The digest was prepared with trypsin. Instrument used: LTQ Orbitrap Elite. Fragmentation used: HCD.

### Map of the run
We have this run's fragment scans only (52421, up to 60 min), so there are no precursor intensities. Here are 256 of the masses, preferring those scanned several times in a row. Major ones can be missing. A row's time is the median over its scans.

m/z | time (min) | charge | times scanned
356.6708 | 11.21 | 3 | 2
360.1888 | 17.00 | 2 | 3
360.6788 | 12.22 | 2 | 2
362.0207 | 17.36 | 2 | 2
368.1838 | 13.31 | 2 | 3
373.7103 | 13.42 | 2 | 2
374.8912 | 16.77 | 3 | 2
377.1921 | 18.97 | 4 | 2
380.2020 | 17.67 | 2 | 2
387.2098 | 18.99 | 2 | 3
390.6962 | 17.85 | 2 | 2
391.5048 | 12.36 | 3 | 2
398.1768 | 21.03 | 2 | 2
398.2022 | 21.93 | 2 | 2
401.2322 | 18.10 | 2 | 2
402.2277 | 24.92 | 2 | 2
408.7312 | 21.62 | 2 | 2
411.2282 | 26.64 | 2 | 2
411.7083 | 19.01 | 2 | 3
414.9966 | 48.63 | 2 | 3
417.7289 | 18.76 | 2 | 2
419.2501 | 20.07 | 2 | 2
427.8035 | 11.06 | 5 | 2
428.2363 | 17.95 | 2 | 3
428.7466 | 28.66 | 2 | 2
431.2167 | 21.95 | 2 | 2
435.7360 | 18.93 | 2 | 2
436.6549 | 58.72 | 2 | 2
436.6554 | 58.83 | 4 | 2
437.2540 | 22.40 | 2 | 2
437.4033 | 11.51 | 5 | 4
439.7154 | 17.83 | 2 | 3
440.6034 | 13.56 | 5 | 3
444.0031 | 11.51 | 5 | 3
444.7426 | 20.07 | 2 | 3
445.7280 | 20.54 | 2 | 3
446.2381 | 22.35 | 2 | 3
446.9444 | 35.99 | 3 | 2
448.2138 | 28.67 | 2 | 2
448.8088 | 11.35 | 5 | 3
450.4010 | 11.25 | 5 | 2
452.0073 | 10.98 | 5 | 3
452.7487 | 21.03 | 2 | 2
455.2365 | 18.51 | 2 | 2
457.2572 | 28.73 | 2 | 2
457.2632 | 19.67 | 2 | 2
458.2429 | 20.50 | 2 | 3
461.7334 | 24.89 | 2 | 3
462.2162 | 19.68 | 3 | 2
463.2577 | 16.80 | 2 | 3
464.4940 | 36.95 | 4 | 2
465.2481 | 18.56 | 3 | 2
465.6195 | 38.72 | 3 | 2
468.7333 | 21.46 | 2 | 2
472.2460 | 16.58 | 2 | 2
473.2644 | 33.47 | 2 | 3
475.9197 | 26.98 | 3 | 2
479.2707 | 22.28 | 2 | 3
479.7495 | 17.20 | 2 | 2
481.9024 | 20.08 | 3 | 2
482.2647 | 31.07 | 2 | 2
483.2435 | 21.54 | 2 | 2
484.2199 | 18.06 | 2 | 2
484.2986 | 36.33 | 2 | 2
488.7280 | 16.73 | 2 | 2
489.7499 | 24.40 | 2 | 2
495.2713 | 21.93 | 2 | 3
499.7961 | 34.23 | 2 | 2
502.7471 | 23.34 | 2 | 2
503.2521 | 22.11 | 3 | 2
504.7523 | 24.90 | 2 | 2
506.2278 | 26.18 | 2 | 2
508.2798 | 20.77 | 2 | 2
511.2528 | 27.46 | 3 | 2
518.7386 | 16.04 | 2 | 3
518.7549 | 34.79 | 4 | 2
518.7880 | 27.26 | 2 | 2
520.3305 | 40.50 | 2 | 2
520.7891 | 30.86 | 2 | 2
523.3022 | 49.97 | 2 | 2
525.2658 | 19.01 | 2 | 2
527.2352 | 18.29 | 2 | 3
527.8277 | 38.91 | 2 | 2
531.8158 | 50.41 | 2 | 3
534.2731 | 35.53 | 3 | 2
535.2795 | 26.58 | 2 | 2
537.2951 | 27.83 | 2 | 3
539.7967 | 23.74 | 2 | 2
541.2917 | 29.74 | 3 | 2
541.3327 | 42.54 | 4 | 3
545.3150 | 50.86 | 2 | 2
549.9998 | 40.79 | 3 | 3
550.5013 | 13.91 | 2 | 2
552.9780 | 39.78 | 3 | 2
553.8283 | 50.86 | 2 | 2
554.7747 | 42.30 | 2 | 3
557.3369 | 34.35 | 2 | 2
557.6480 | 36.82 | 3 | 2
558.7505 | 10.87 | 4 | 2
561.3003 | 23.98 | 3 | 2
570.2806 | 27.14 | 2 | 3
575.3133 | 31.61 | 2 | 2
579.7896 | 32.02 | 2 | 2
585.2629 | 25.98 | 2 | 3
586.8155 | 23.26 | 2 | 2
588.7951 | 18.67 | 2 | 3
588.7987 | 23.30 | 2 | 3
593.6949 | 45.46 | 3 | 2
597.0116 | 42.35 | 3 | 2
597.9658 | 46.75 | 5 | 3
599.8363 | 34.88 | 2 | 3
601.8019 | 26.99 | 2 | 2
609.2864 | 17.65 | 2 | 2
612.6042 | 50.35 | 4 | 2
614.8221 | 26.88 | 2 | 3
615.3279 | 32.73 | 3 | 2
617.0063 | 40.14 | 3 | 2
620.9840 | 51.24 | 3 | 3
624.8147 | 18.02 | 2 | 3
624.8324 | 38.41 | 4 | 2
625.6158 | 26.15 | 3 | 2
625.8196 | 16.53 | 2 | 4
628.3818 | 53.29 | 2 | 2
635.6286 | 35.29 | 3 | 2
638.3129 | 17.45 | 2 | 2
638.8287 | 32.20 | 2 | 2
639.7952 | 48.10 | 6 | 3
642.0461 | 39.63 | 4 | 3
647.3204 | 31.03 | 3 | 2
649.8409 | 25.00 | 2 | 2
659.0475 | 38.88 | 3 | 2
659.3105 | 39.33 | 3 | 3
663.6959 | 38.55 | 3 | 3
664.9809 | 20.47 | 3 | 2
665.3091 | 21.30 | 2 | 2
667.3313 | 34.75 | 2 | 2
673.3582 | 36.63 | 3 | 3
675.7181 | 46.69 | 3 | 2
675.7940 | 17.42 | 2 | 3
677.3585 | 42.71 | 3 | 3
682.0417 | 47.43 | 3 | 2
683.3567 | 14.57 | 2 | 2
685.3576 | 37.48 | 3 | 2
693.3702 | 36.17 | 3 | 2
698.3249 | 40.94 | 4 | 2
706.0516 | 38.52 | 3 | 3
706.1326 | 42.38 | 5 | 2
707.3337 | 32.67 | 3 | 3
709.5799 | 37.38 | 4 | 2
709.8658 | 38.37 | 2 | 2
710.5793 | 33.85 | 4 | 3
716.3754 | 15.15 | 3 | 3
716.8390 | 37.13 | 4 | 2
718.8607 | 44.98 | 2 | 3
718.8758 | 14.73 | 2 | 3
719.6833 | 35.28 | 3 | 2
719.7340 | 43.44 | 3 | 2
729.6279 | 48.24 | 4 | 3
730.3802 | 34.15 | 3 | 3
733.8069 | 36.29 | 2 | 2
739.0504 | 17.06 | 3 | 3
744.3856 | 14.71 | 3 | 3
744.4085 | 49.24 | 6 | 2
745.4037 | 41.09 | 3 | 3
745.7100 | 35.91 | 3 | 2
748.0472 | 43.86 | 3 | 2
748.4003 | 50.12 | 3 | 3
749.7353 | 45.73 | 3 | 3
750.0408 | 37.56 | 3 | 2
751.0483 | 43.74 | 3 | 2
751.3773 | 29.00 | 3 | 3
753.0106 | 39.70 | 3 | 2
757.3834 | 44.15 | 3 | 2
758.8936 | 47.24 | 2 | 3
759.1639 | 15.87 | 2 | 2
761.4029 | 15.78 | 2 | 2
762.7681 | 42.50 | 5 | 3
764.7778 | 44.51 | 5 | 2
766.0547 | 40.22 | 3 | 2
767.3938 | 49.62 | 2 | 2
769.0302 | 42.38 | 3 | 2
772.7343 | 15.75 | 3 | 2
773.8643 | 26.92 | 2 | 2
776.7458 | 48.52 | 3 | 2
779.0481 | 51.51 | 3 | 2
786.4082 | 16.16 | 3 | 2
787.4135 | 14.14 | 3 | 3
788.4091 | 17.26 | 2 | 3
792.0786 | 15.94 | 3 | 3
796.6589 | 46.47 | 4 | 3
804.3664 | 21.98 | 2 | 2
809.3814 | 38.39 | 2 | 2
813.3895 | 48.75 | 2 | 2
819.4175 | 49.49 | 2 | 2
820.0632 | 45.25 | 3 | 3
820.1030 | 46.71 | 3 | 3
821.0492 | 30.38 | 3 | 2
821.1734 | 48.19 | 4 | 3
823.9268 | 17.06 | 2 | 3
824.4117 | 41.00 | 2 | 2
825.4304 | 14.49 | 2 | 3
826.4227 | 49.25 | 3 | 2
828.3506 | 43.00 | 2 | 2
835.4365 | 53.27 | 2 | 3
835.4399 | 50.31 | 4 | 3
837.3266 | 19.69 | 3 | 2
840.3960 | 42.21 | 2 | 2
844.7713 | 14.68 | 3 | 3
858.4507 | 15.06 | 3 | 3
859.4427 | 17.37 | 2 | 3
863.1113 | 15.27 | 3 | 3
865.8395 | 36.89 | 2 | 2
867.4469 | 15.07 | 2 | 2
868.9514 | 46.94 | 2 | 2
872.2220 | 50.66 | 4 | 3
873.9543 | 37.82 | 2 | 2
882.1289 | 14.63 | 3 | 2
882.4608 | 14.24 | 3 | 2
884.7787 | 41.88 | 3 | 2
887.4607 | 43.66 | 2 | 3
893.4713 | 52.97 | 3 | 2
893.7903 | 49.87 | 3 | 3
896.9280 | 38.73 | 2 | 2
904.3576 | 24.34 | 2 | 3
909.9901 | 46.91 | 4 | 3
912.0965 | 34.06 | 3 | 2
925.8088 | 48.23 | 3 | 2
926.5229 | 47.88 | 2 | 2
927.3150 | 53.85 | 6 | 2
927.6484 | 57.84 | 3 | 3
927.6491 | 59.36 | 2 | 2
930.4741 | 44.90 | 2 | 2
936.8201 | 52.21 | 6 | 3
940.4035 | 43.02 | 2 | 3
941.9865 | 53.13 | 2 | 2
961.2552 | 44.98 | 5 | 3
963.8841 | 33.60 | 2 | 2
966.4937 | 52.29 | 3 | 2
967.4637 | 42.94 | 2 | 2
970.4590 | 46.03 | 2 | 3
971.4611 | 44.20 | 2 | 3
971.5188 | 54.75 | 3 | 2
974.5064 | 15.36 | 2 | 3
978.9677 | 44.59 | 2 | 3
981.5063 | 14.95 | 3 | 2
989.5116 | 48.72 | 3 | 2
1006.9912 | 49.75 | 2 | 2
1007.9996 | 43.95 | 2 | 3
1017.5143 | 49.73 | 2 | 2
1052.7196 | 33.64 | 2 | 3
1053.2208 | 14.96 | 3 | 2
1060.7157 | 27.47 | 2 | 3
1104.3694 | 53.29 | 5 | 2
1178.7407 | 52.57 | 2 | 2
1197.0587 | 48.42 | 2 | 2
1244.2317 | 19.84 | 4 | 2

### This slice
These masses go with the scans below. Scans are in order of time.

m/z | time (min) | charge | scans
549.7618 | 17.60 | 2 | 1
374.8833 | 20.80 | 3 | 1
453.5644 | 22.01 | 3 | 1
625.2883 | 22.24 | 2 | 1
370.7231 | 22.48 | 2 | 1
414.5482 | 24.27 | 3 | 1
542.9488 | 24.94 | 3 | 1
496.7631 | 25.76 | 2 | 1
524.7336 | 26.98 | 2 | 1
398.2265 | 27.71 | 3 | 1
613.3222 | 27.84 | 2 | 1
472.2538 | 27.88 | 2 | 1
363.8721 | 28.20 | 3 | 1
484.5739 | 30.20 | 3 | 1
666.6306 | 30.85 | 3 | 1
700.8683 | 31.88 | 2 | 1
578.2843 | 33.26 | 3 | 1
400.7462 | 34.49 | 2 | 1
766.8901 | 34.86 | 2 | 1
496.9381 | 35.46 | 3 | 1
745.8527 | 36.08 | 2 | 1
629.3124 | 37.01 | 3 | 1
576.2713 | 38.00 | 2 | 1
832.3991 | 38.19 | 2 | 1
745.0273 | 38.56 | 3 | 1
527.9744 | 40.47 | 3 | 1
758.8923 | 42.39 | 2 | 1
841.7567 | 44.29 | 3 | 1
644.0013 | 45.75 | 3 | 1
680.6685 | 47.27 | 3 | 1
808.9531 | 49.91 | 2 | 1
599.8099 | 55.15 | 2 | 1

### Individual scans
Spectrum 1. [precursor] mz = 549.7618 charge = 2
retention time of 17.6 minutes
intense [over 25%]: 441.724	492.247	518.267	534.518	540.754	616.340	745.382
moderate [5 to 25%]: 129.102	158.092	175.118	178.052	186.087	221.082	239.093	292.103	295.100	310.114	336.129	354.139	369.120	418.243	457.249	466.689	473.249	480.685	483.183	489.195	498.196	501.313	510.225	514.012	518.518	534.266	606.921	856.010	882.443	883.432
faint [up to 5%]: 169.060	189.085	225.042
Interpreted peaks:
y8++ 441.724
y7 745.382
y6 616.340
y9++ 492.247
parent-H2O++ 540.754
b3 354.139
y5 501.313
y1 175.118
y8 882.443
b3-H2O 336.129
b4 483.183
y1-NH3 158.092
a2 189.085
Likeliest peptide: DTHEDGGIVR (near certain)

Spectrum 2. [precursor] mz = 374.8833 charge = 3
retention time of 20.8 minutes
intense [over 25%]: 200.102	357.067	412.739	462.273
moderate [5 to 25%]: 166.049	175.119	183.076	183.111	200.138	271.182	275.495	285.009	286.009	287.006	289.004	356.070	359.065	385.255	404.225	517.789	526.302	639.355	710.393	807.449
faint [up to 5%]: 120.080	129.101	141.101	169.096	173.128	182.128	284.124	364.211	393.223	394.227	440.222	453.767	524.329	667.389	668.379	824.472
Interpreted peaks:
y7++ 412.739
y8++ 462.273
b2 200.102
y7-NH3++ 404.225
y4++ 271.182
y9-NH3++ 517.789
b2-NH3 183.076
y1 175.119
y6-NH3 710.393
y3 385.255
y5-NH3 639.355
y7+++ 275.495
y7-NH3 807.449
y9++ 526.302
int. PA-CO 141.101
y6++ 364.211
y4-NH3 524.329
int. PADR 440.222
y7 824.472
int. PAD 284.124
int. PA 169.096
Likeliest peptide: AQVPADRPLR (near certain)

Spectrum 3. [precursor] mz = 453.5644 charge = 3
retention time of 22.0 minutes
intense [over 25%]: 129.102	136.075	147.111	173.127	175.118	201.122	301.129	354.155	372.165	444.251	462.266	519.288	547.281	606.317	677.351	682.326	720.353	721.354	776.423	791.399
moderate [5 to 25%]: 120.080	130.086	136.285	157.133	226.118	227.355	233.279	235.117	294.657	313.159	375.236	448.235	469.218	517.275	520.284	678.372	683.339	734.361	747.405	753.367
Interpreted peaks:
y6 606.317
y5 519.288
b3 372.165
b7 682.326
y7 677.351
y9 791.399
int. SI 201.122
y4 462.266
b2 301.129
int. SI-CO 173.127
y4-H2O 444.251
b3-H2O 354.155
Imm-Y 136.075
y1 175.118
b6++ 313.159
b4 469.218
y6-H2O++ 294.657
b8 753.367
y3 375.236
b4++ 235.117
Likeliest peptide: HYAPVGGASGSSIR (near certain)

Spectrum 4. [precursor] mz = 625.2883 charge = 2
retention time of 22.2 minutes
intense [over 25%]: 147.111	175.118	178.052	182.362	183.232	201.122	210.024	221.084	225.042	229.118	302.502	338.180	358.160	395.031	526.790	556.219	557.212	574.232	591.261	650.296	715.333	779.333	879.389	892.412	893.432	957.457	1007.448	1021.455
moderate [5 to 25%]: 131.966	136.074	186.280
Interpreted peaks:
b2 229.118
y6 779.333
y8 1021.455
a2 201.122
y6-CH4SO 715.333
b3 358.160
y7 892.412
y8-CH4SO 957.457
y5 650.296
y1 175.118
Likeliest peptide: VEEIEAEQM[+15.9949]R (near certain)

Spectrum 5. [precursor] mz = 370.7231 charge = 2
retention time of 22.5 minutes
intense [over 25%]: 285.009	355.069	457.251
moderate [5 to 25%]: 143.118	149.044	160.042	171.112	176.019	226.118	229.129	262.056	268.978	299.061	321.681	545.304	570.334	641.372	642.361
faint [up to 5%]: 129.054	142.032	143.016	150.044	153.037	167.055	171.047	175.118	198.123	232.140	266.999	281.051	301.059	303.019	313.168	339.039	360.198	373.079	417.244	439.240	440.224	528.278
Interpreted peaks:
y4 457.251
b2 171.112
y5 570.334
y6 641.372
y4++ 229.129
a2 143.118
y4-NH3 440.224
y3 360.198
y1 175.118
y4-H2O 439.240
y2 232.140
Likeliest peptide: VAIPQGR (near certain)

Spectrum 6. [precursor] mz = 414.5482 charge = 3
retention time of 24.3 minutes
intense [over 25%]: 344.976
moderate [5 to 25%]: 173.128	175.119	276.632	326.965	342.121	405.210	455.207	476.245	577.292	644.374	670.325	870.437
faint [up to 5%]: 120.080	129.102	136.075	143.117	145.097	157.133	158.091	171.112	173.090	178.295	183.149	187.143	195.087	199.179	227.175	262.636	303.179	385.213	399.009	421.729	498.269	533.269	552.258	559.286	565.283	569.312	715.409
Interpreted peaks:
y5 577.292
y1 175.119
b4 455.207
y4 476.245
y3 405.210
b3 342.121
b5++ 276.632
b5 552.258
y7-H2O++ 385.213
y1-NH3 158.091
b2 195.087
y5-H2O 559.286
Likeliest peptide: GHM[+15.9949]LPITATER (near certain)

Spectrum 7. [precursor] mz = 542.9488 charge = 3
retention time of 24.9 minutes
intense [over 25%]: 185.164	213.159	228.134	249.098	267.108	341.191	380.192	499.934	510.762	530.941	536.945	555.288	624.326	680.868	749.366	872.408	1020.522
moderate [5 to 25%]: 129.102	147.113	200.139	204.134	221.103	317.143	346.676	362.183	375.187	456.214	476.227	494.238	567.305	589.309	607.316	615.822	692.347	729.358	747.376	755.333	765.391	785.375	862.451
Interpreted peaks:
parent-H2O+++ 536.945
b2 267.108
b2-H2O 249.098
y7 749.366
y12++ 624.326
y10 1020.522
y13++ 680.868
y3 341.191
int. IN 228.134
y10++ 510.762
b3 380.192
y14+++ 499.934
y5 555.288
y2 204.134
y6 692.347
y7++ 375.187
int. IN-CO 200.139
b7-H2O 747.376
b7 765.391
y11++ 567.305
b4-H2O 476.227
y6++ 346.676
b4 494.238
b5-H2O 589.309
y1-H2O 129.102
b3-H2O 362.183
y4 456.214
y8 862.451
y12-NH3++ 615.822
b5 607.316
y1 147.113
Likeliest peptide: EHINIGTIGHVDHGK (near certain)

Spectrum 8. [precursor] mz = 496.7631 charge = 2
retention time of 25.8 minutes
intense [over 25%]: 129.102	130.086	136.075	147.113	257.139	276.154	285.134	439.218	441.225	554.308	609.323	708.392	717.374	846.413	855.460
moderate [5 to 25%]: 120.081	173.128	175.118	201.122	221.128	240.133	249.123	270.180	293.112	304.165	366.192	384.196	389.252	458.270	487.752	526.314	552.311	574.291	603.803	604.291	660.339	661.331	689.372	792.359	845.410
Interpreted peaks:
y7 855.460
y6 708.392
b2 285.134
a2 257.139
b5 554.308
y1 147.113
b6 717.374
y1-H2O 129.102
Imm-Y 136.075
y3 439.218
y5 609.323
y1-NH3 130.086
y2 276.154
b4 441.225
b7 846.413
b3-H2O 366.192
a5 526.314
Imm-F 120.081
a6 689.372
int. YE 293.112
parent-H2O++ 487.752
int. FVG 304.165
int. VGI 270.180
Likeliest peptide: HFVGIYEK (near certain)

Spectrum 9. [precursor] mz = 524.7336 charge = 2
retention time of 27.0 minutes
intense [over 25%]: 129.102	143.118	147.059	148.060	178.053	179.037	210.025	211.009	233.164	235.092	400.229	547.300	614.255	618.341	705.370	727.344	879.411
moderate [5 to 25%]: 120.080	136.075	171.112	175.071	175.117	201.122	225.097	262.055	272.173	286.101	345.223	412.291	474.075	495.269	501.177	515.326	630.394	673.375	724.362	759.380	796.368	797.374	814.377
Interpreted peaks:
y2 235.092
b5 614.255
b6 727.344
y1 148.060
b7-H2O 796.368
b4 501.177
b7 814.377
Likeliest peptide: HTM[+15.9949]DLLSSE (near certain)

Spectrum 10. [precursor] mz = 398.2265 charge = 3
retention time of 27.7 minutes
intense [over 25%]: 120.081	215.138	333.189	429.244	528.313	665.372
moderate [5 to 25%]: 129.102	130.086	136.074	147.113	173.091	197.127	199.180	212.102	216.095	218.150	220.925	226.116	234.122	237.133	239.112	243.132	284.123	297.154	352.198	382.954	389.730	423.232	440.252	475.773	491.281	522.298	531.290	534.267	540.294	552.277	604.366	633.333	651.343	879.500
Interpreted peaks:
y4 429.244
b6++ 333.189
a2 215.138
b6 665.372
y1-H2O 129.102
y1 147.113
y1-NH3 130.086
y10-H2O++ 531.290
y9++ 475.773
y2 218.150
int. TLH 352.198
int. PN 212.102
y10++ 540.294
int. ATLH 423.232
int. AT 173.091
y7++ 389.730
b2 243.132
int. HV 237.133
y8++ 440.252
int. VP 197.127
y8 879.500
Likeliest peptide: IEATLHVPNAK (near certain)

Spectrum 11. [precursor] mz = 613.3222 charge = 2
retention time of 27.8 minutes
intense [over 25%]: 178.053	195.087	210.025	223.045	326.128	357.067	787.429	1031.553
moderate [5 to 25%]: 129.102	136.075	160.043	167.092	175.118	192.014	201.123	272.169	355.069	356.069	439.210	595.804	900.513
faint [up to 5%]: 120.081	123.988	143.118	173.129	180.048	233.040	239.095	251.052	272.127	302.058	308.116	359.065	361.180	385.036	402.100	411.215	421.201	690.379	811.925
Compared with scan 6, the neutral mass is about 15.99 Da lighter. The peaks in common include scan 6's b2 and y1. Shifted by that mass: that scan's b3 to 326.128, b4 to 439.210.
Interpreted peaks:
y7 787.429
b3 326.128
b2 195.087
y9 1031.553
y8 900.513
b4 439.210
y1 175.118
a2 167.092
b8++ 411.215
b3-H2O 308.116
b4-H2O 421.201
y6 690.379
Likeliest peptide: GHMLPITATER (near certain)

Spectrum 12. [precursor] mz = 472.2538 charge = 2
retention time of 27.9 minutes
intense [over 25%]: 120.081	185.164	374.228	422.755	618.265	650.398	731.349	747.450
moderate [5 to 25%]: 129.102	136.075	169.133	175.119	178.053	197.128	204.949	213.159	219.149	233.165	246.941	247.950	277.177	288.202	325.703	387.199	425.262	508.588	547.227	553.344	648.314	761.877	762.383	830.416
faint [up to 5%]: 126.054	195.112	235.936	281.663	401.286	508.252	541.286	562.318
Interpreted peaks:
y6 731.349
a2 185.164
y5 618.265
b2 213.159
y4 547.227
y1 175.119
y3 387.199
y7 830.416
Likeliest peptide: LVIAC[+57.0215]PDR (near certain)

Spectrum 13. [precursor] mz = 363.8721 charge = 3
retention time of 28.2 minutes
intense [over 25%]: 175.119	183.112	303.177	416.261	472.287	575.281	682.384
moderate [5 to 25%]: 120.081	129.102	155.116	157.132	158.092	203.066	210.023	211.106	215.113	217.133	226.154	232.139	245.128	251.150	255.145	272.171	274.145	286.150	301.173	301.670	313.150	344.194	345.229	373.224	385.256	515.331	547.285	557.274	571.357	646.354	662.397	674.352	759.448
Interpreted peaks:
y3 303.177
y4 416.261
int. KPFV 472.287
y1 175.119
b5 575.281
y2 232.139
int. PF 245.128
y2-NH3 215.113
y1-NH3 158.092
b6 674.352
Imm-F 120.081
int. PF-CO 217.133
int. KP 226.154
y3-NH3 286.150
y5 515.331
int. PFV 344.194
b3-H2O 313.150
y7 759.448
y6 662.397
a5 547.285
b5-H2O 557.274
b2 203.066
int. KPF 373.224
a6 646.354
Likeliest peptide: SDKPFVLAGR (near certain)

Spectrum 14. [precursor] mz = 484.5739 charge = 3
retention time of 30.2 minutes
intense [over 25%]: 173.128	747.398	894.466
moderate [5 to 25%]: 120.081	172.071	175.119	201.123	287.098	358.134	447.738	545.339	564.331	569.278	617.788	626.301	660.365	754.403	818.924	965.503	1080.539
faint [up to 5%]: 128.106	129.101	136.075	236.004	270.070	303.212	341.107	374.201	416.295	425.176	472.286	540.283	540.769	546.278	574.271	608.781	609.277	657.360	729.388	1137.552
Interpreted peaks:
a2 173.128
y6 747.398
y7 894.466
y8 965.503
y11++ 626.301
b2 201.123
y10++ 569.278
int. NGD 287.098
y11-NH3++ 617.788
Imm-F 120.081
int. NG 172.071
y1 175.119
y5 660.365
y4 545.339
y7++ 447.738
y9 1080.539
int. NGDA 358.134
y9++ 540.769
y3 416.295
y6++ 374.201
y6-H2O 729.388
y2 303.212
y10 1137.552
Likeliest peptide: SINGDAFSDEIKR (near certain)

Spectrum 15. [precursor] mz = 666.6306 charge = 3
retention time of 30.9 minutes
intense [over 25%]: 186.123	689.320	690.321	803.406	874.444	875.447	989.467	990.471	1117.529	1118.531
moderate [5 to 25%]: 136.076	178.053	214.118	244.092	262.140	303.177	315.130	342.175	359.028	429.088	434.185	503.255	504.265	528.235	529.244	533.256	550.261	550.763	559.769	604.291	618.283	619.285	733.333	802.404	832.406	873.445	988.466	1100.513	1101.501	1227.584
Interpreted peaks:
y11 1118.531
y10 990.471
y7 733.333
y11-H2O++ 550.763
y11-NH3 1101.501
y6 604.291
y11-H2O 1100.513
Imm-Y 136.076
y8 832.406
y4 434.185
y5 533.256
y11++ 559.769
y2 262.140
Likeliest peptide: YDSAHGTFQGTVEAVGDDK via the M+1 peak (very likely)

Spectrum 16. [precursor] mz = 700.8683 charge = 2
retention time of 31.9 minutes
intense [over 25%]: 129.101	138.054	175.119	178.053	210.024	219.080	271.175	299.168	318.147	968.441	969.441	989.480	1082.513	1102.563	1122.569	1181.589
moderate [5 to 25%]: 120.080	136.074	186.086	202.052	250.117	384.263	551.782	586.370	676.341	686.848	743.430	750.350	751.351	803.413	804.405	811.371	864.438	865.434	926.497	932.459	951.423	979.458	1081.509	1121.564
Interpreted peaks:
y8 989.480
y9 1102.563
y1 175.119
b4 299.168
a4 271.175
b3 186.086
y6 803.413
Imm-Y 136.074
y7 932.459
y9++ 551.782
b10 926.497
Likeliest peptide: GAGLLGETVQYHR (near certain)

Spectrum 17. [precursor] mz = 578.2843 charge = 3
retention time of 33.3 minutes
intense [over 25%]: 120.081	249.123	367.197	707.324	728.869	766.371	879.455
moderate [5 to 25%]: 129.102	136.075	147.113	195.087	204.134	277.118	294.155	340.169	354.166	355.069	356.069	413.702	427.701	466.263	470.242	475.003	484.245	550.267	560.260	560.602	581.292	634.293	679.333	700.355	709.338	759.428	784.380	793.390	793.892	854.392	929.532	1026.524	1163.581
Interpreted peaks:
Imm-F 120.081
y7 766.371
y13++ 728.869
a2 249.123
y8 879.455
b6 707.324
y3 367.197
y14++ isotope 793.892
y2 204.134
b11++ 634.293
y14++ 793.390
y10 1163.581
y9 1026.524
b7++ 427.701
b2 277.118
y1-H2O 129.102
Imm-Y 136.075
y4 466.263
b6++ 354.166
y1 147.113
int. GH 195.087
b7 854.392
y14-H2O++ 784.380
y5 581.292
b8++ 484.245
int. GHV 294.155
a6 679.333
y12++ 700.355
Likeliest peptide: FEGHVHFLGQDVYGK (near certain)

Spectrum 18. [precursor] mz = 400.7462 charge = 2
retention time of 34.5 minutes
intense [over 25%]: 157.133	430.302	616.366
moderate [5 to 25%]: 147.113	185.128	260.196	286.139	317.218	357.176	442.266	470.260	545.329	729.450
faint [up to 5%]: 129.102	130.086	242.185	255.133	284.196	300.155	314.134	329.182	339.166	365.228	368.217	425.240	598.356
Interpreted peaks:
y6 616.366
a2 157.133
y4 430.302
int. ADLG 357.176
y5 545.329
b2 185.128
y3 317.218
y7 729.450
y2 260.196
y1 147.113
int. DLG 286.139
int. LAD 300.155
y1-H2O 129.102
y1-NH3 130.086
y6-H2O 598.356
y7++ 365.228
int. LGL 284.196
y2-H2O 242.185
Likeliest peptide: ALADLGLK (near certain)

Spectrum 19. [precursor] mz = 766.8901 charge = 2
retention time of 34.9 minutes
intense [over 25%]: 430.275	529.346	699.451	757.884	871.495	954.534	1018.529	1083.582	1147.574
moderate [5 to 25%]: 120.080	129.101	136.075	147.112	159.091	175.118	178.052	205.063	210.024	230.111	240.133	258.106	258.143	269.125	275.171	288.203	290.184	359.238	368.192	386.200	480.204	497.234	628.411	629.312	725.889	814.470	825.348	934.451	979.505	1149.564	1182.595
Interpreted peaks:
y9 871.495
y10 1018.529
y11 1147.574
y5 529.346
y10-CH4SO 954.534
y4 430.275
y7 699.451
parent-H2O++ 757.884
y12-H2O++ 629.312
y6 628.411
y1 175.118
y3 359.238
a2 129.101
b5-H2O 497.234
int. QE 258.106
y8 814.470
b4-H2O 368.192
b4 386.200
b3 258.143
y2 288.203
int. TQ 230.111
int. M[+15.9949]G 205.063
b3-H2O 240.133
Likeliest peptide: VGTQEM[+15.9949]GDAVVAALR (near certain)

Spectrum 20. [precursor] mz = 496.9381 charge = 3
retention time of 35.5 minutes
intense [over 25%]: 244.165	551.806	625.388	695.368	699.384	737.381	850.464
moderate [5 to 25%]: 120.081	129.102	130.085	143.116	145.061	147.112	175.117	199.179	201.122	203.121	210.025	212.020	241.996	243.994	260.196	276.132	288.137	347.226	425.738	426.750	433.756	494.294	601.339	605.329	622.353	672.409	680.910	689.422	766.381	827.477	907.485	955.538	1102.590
Interpreted peaks:
y6 699.384
y12++ 695.368
y2 244.165
y9++ 551.806
y7 827.477
a2 129.102
Imm-F 120.081
y10++ 601.339
y1 147.112
b3 288.137
y8 955.538
y9 1102.590
y1-NH3 130.085
Likeliest peptide: VGMVFQKPNPFPK (near certain)
Looks chimeric with: SGLDQFSIK/2 at m/z 497.76, with b2 145.061, y2 260.196, y3 347.226, y4 494.294, y5 622.353, y6 737.381, y7 850.464, y8 907.485

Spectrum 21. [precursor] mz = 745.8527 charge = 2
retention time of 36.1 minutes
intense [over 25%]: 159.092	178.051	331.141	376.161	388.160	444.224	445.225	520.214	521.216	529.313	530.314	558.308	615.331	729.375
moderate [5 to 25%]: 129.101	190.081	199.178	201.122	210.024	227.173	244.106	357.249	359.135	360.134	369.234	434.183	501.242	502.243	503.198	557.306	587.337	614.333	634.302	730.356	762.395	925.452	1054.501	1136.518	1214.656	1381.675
Interpreted peaks:
b6 615.331
a6 587.337
b7 730.356
Likeliest peptide: KNAAVMDQESAGNR (toss-up)

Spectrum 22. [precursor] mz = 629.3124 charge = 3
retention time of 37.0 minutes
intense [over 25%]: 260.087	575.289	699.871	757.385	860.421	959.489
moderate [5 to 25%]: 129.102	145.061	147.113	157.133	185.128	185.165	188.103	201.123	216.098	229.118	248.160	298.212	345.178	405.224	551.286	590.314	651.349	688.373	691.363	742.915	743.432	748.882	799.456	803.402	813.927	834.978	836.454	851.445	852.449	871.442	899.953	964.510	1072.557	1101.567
Interpreted peaks:
y12++ 699.871
b3 260.087
y13++ 757.385
y9 1101.567
int. SI 201.123
b2 145.061
y8 964.510
y7 836.454
y9++ 551.286
y2 248.160
y15++ 871.442
y14++ 813.927
y1-H2O 129.102
y5 590.314
y12-NH3++ 691.363
int. DI 229.118
y11++ 651.349
y16++ 899.953
y1 147.113
Likeliest peptide: SGDIDPSIHQFVVNETK (near certain)

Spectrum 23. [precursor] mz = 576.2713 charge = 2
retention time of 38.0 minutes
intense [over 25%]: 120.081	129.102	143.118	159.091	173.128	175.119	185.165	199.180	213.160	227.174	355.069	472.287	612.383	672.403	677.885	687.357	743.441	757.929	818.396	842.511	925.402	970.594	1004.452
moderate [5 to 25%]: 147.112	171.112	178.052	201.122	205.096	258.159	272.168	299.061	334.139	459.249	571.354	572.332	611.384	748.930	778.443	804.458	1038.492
Interpreted peaks:
Imm-F 120.081
y6 818.396
y8 1004.452
y5 687.357
y1 175.119
b2 205.096
y3 459.249
y4 572.332
b3 334.139
Likeliest peptide: FGEMDIFHR (very likely)

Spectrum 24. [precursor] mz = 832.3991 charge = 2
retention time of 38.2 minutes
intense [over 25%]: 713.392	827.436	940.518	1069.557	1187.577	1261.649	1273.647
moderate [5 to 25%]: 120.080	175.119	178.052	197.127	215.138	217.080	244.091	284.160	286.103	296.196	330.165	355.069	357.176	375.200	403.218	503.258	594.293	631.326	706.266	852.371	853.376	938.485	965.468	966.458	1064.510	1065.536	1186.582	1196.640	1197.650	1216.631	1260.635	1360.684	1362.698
Interpreted peaks:
y6 713.392
y7 827.436
y9 1069.557
y8 940.518
y11 1273.647
y10 1216.631
y4 503.258
y12 1360.684
y3 375.200
b3-H2O 286.103
y1 175.119
int. SE 217.080
Imm-F 120.080
b7-H2O 706.266
int. ELN 357.176
Likeliest peptide: SSESGFELNPIQAER (near certain)

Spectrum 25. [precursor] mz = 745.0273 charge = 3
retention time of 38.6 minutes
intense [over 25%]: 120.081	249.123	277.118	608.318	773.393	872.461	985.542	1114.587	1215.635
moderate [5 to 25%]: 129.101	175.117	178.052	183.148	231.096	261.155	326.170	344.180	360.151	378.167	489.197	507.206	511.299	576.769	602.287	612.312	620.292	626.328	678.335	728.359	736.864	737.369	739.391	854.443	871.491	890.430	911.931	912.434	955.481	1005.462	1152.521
Interpreted peaks:
Imm-F 120.081
y10 1152.521
y9 1005.462
y17++ isotope 912.434
y19+++ 678.335
y8 890.430
y17++ 911.931
y10++ 576.769
y6-NH3++ 344.180
y1 175.117
Likeliest peptide: EAPLDASNVAIFN[+0.9840]GETNKADR (very likely)

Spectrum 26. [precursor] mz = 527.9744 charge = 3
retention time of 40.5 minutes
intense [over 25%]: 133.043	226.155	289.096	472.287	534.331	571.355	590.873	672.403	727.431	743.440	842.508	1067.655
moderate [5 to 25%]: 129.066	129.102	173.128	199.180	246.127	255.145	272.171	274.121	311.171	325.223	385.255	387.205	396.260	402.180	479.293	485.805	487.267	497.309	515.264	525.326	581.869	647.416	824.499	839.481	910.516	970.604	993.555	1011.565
Interpreted peaks:
y4 472.287
y6 672.403
y7 743.440
y8 842.508
y5 571.355
y2 272.171
y3 385.255
y2-NH3 255.145
b10-H2O 993.555
b10 1011.565
b9 910.516
y8-H2O 824.499
Likeliest peptide: PATLNSRVATVSLPR (near certain)

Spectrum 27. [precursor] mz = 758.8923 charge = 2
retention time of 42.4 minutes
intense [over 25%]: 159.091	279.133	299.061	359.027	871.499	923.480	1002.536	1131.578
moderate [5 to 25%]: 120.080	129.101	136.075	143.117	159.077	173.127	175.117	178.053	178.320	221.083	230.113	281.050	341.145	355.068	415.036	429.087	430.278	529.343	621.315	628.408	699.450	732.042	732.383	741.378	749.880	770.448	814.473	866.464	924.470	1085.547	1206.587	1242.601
Compared with scan 19, the neutral mass is about 16.00 Da lighter. The peaks in common include that scan's y1, y4, y5, y6, y7, y8 and y9. Moved by the same mass: scan 19's y10 to 1002.536, y11 to 1131.578.
Interpreted peaks:
y9 871.499
y10 1002.536
y11 1131.578
y7 699.450
a2 129.101
y1 175.117
y5 529.343
int. TQ 230.113
y4 430.278
parent-H2O++ 749.880
y6 628.408
y12-NH3 1242.601
y12-H2O++ 621.315
y8 814.473
int. GT 159.077
Likeliest peptide: VGTQEMGDAVVAALR (near certain)

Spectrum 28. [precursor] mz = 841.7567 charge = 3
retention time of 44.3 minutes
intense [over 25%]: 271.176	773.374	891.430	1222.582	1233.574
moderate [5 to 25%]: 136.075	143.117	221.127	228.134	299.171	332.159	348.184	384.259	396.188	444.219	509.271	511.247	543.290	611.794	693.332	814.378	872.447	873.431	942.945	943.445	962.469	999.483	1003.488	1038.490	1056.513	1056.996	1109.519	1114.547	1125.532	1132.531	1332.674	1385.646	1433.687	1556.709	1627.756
Interpreted peaks:
y9 891.430
a4 271.176
b4 299.171
y5 511.247
Imm-Y 136.075
b6-H2O 509.271
y9-H2O 873.431
y4 348.184
y21++ 1056.513
Likeliest peptide: GAGIIN[+0.9840]LGSIAGSYPYPGSHVYGGSK (long shot) / GAGIINLGSIAGSYPYPGSHVYGGSK via the M+1 peak (long shot)
The extra dalton could be deamidation or an isotope peak.

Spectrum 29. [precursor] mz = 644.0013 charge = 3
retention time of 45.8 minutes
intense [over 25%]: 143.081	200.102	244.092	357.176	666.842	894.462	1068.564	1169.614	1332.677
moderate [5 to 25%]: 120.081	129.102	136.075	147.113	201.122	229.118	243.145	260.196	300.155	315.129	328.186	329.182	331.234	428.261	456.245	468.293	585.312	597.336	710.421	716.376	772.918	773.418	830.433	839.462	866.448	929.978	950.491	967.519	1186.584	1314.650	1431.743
Interpreted peaks:
y11 1332.677
y10 1169.614
y9 1068.564
y11++ 666.842
b2 143.081
int. GADL 357.176
y16++ 894.462
b3 200.102
int. GAD 244.092
y7 839.462
y8 967.519
y12++ 716.376
Imm-Y 136.075
y4 468.293
y12 1431.743
y14++ 830.433
y6 710.421
int. DL 229.118
y5 597.336
y10++ 585.312
int. DLV 328.186
y13++ isotope 773.418
int. DL-CO 201.122
y13++ 772.918
y1 147.113
int. AGAD 315.129
y8-NH3 950.491
y3 331.234
y1-H2O 129.102
int. ADL 300.155
y17++ 929.978
y2 260.196
Likeliest peptide: AAGADLVYTTQELEHALK (near certain)

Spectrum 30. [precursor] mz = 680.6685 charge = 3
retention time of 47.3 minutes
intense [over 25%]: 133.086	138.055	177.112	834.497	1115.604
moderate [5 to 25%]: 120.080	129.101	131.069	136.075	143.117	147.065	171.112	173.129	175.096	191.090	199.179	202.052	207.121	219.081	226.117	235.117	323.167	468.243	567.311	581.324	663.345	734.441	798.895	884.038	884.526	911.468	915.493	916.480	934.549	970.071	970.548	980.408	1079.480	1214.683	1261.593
Interpreted peaks:
y9 1115.604
Imm-F 120.080
y7 915.493
b2 219.081
y15++ 911.468
y1-H2O 129.101
y10 1214.683
Likeliest peptide: AM[+15.9949]FQNM[+15.9949]AVSLFEHELIK (very likely)

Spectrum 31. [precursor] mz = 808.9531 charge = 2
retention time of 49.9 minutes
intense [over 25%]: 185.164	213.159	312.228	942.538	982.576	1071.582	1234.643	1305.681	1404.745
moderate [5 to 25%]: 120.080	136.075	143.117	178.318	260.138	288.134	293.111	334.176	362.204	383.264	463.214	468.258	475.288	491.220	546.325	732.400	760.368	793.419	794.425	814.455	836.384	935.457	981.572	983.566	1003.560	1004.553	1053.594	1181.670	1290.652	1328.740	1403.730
Interpreted peaks:
y9 942.538
b2 213.159
a2 185.164
y12 1305.681
y11 1234.643
b9 1071.582
y13 1404.745
b3 312.228
y7 732.400
y4 362.204
b5 546.325
y5 475.288
Imm-Y 136.075
int. PIWA 468.258
b4 383.264
int. VAY 334.176
int. YE 293.111
int. VAYE 463.214
Likeliest peptide: VIVAYEPIWAIGTGK (near certain)

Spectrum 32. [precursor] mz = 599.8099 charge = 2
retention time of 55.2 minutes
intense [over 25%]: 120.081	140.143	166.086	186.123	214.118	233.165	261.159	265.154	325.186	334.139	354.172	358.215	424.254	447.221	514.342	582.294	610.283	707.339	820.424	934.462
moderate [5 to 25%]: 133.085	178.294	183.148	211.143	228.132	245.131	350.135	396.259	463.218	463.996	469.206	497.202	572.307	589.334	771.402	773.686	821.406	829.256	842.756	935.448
Interpreted peaks:
y1 166.086
int. PIN 325.186
Imm-F 120.081
b5 610.283
a2 233.165
b8 934.462
b6 707.339
int. NV-CO 186.123
a5 582.294
y2 265.154
int. PINV 424.254
b2 261.159
int. NV 214.118
int. FAD 334.139
b7 820.424
b4 447.221
y5 589.334
y5-NH3 572.307
int. PI-CO 183.148
int. PI 211.143
int. FADY 497.202
int. ADY 350.135
int. IN 228.132
Likeliest peptide: LFADYPINVF (near certain)

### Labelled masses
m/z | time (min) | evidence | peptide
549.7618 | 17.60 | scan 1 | DTHEDGGIVR
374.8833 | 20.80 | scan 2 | AQVPADRPLR
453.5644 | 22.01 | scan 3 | HYAPVGGASGSSIR
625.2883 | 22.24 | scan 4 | VEEIEAEQM[+15.9949]R
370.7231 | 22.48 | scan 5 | VAIPQGR
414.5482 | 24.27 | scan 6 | GHM[+15.9949]LPITATER
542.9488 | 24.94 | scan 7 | EHINIGTIGHVDHGK
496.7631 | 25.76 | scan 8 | HFVGIYEK
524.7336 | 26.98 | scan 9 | HTM[+15.9949]DLLSSE
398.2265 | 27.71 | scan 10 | IEATLHVPNAK
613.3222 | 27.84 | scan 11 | GHMLPITATER
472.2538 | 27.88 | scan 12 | LVIAC[+57.0215]PDR
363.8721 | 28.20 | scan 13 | SDKPFVLAGR
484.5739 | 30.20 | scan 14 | SINGDAFSDEIKR
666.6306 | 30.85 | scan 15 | YDSAHGTFQGTVEAVGDDK via the M+1 peak
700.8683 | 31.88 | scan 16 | GAGLLGETVQYHR
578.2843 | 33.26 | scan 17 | FEGHVHFLGQDVYGK
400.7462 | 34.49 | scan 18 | ALADLGLK
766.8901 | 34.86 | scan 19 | VGTQEM[+15.9949]GDAVVAALR
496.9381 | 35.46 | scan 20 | VGMVFQKPNPFPK
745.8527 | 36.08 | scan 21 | KNAAVMDQESAGNR (only a guess)
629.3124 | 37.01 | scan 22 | SGDIDPSIHQFVVNETK
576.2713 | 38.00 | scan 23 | FGEMDIFHR
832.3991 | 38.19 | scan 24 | SSESGFELNPIQAER
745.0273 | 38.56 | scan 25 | EAPLDASNVAIFN[+0.9840]GETNKADR
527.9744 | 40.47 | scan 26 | PATLNSRVATVSLPR
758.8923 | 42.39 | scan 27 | VGTQEMGDAVVAALR
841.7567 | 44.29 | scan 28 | GAGIIN[+0.9840]LGSIAGSYPYPGSHVYGGSK (only a guess)
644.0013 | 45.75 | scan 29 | AAGADLVYTTQELEHALK
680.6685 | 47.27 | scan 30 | AM[+15.9949]FQNM[+15.9949]AVSLFEHELIK
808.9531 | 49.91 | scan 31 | VIVAYEPIWAIGTGK
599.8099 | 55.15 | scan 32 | LFADYPINVF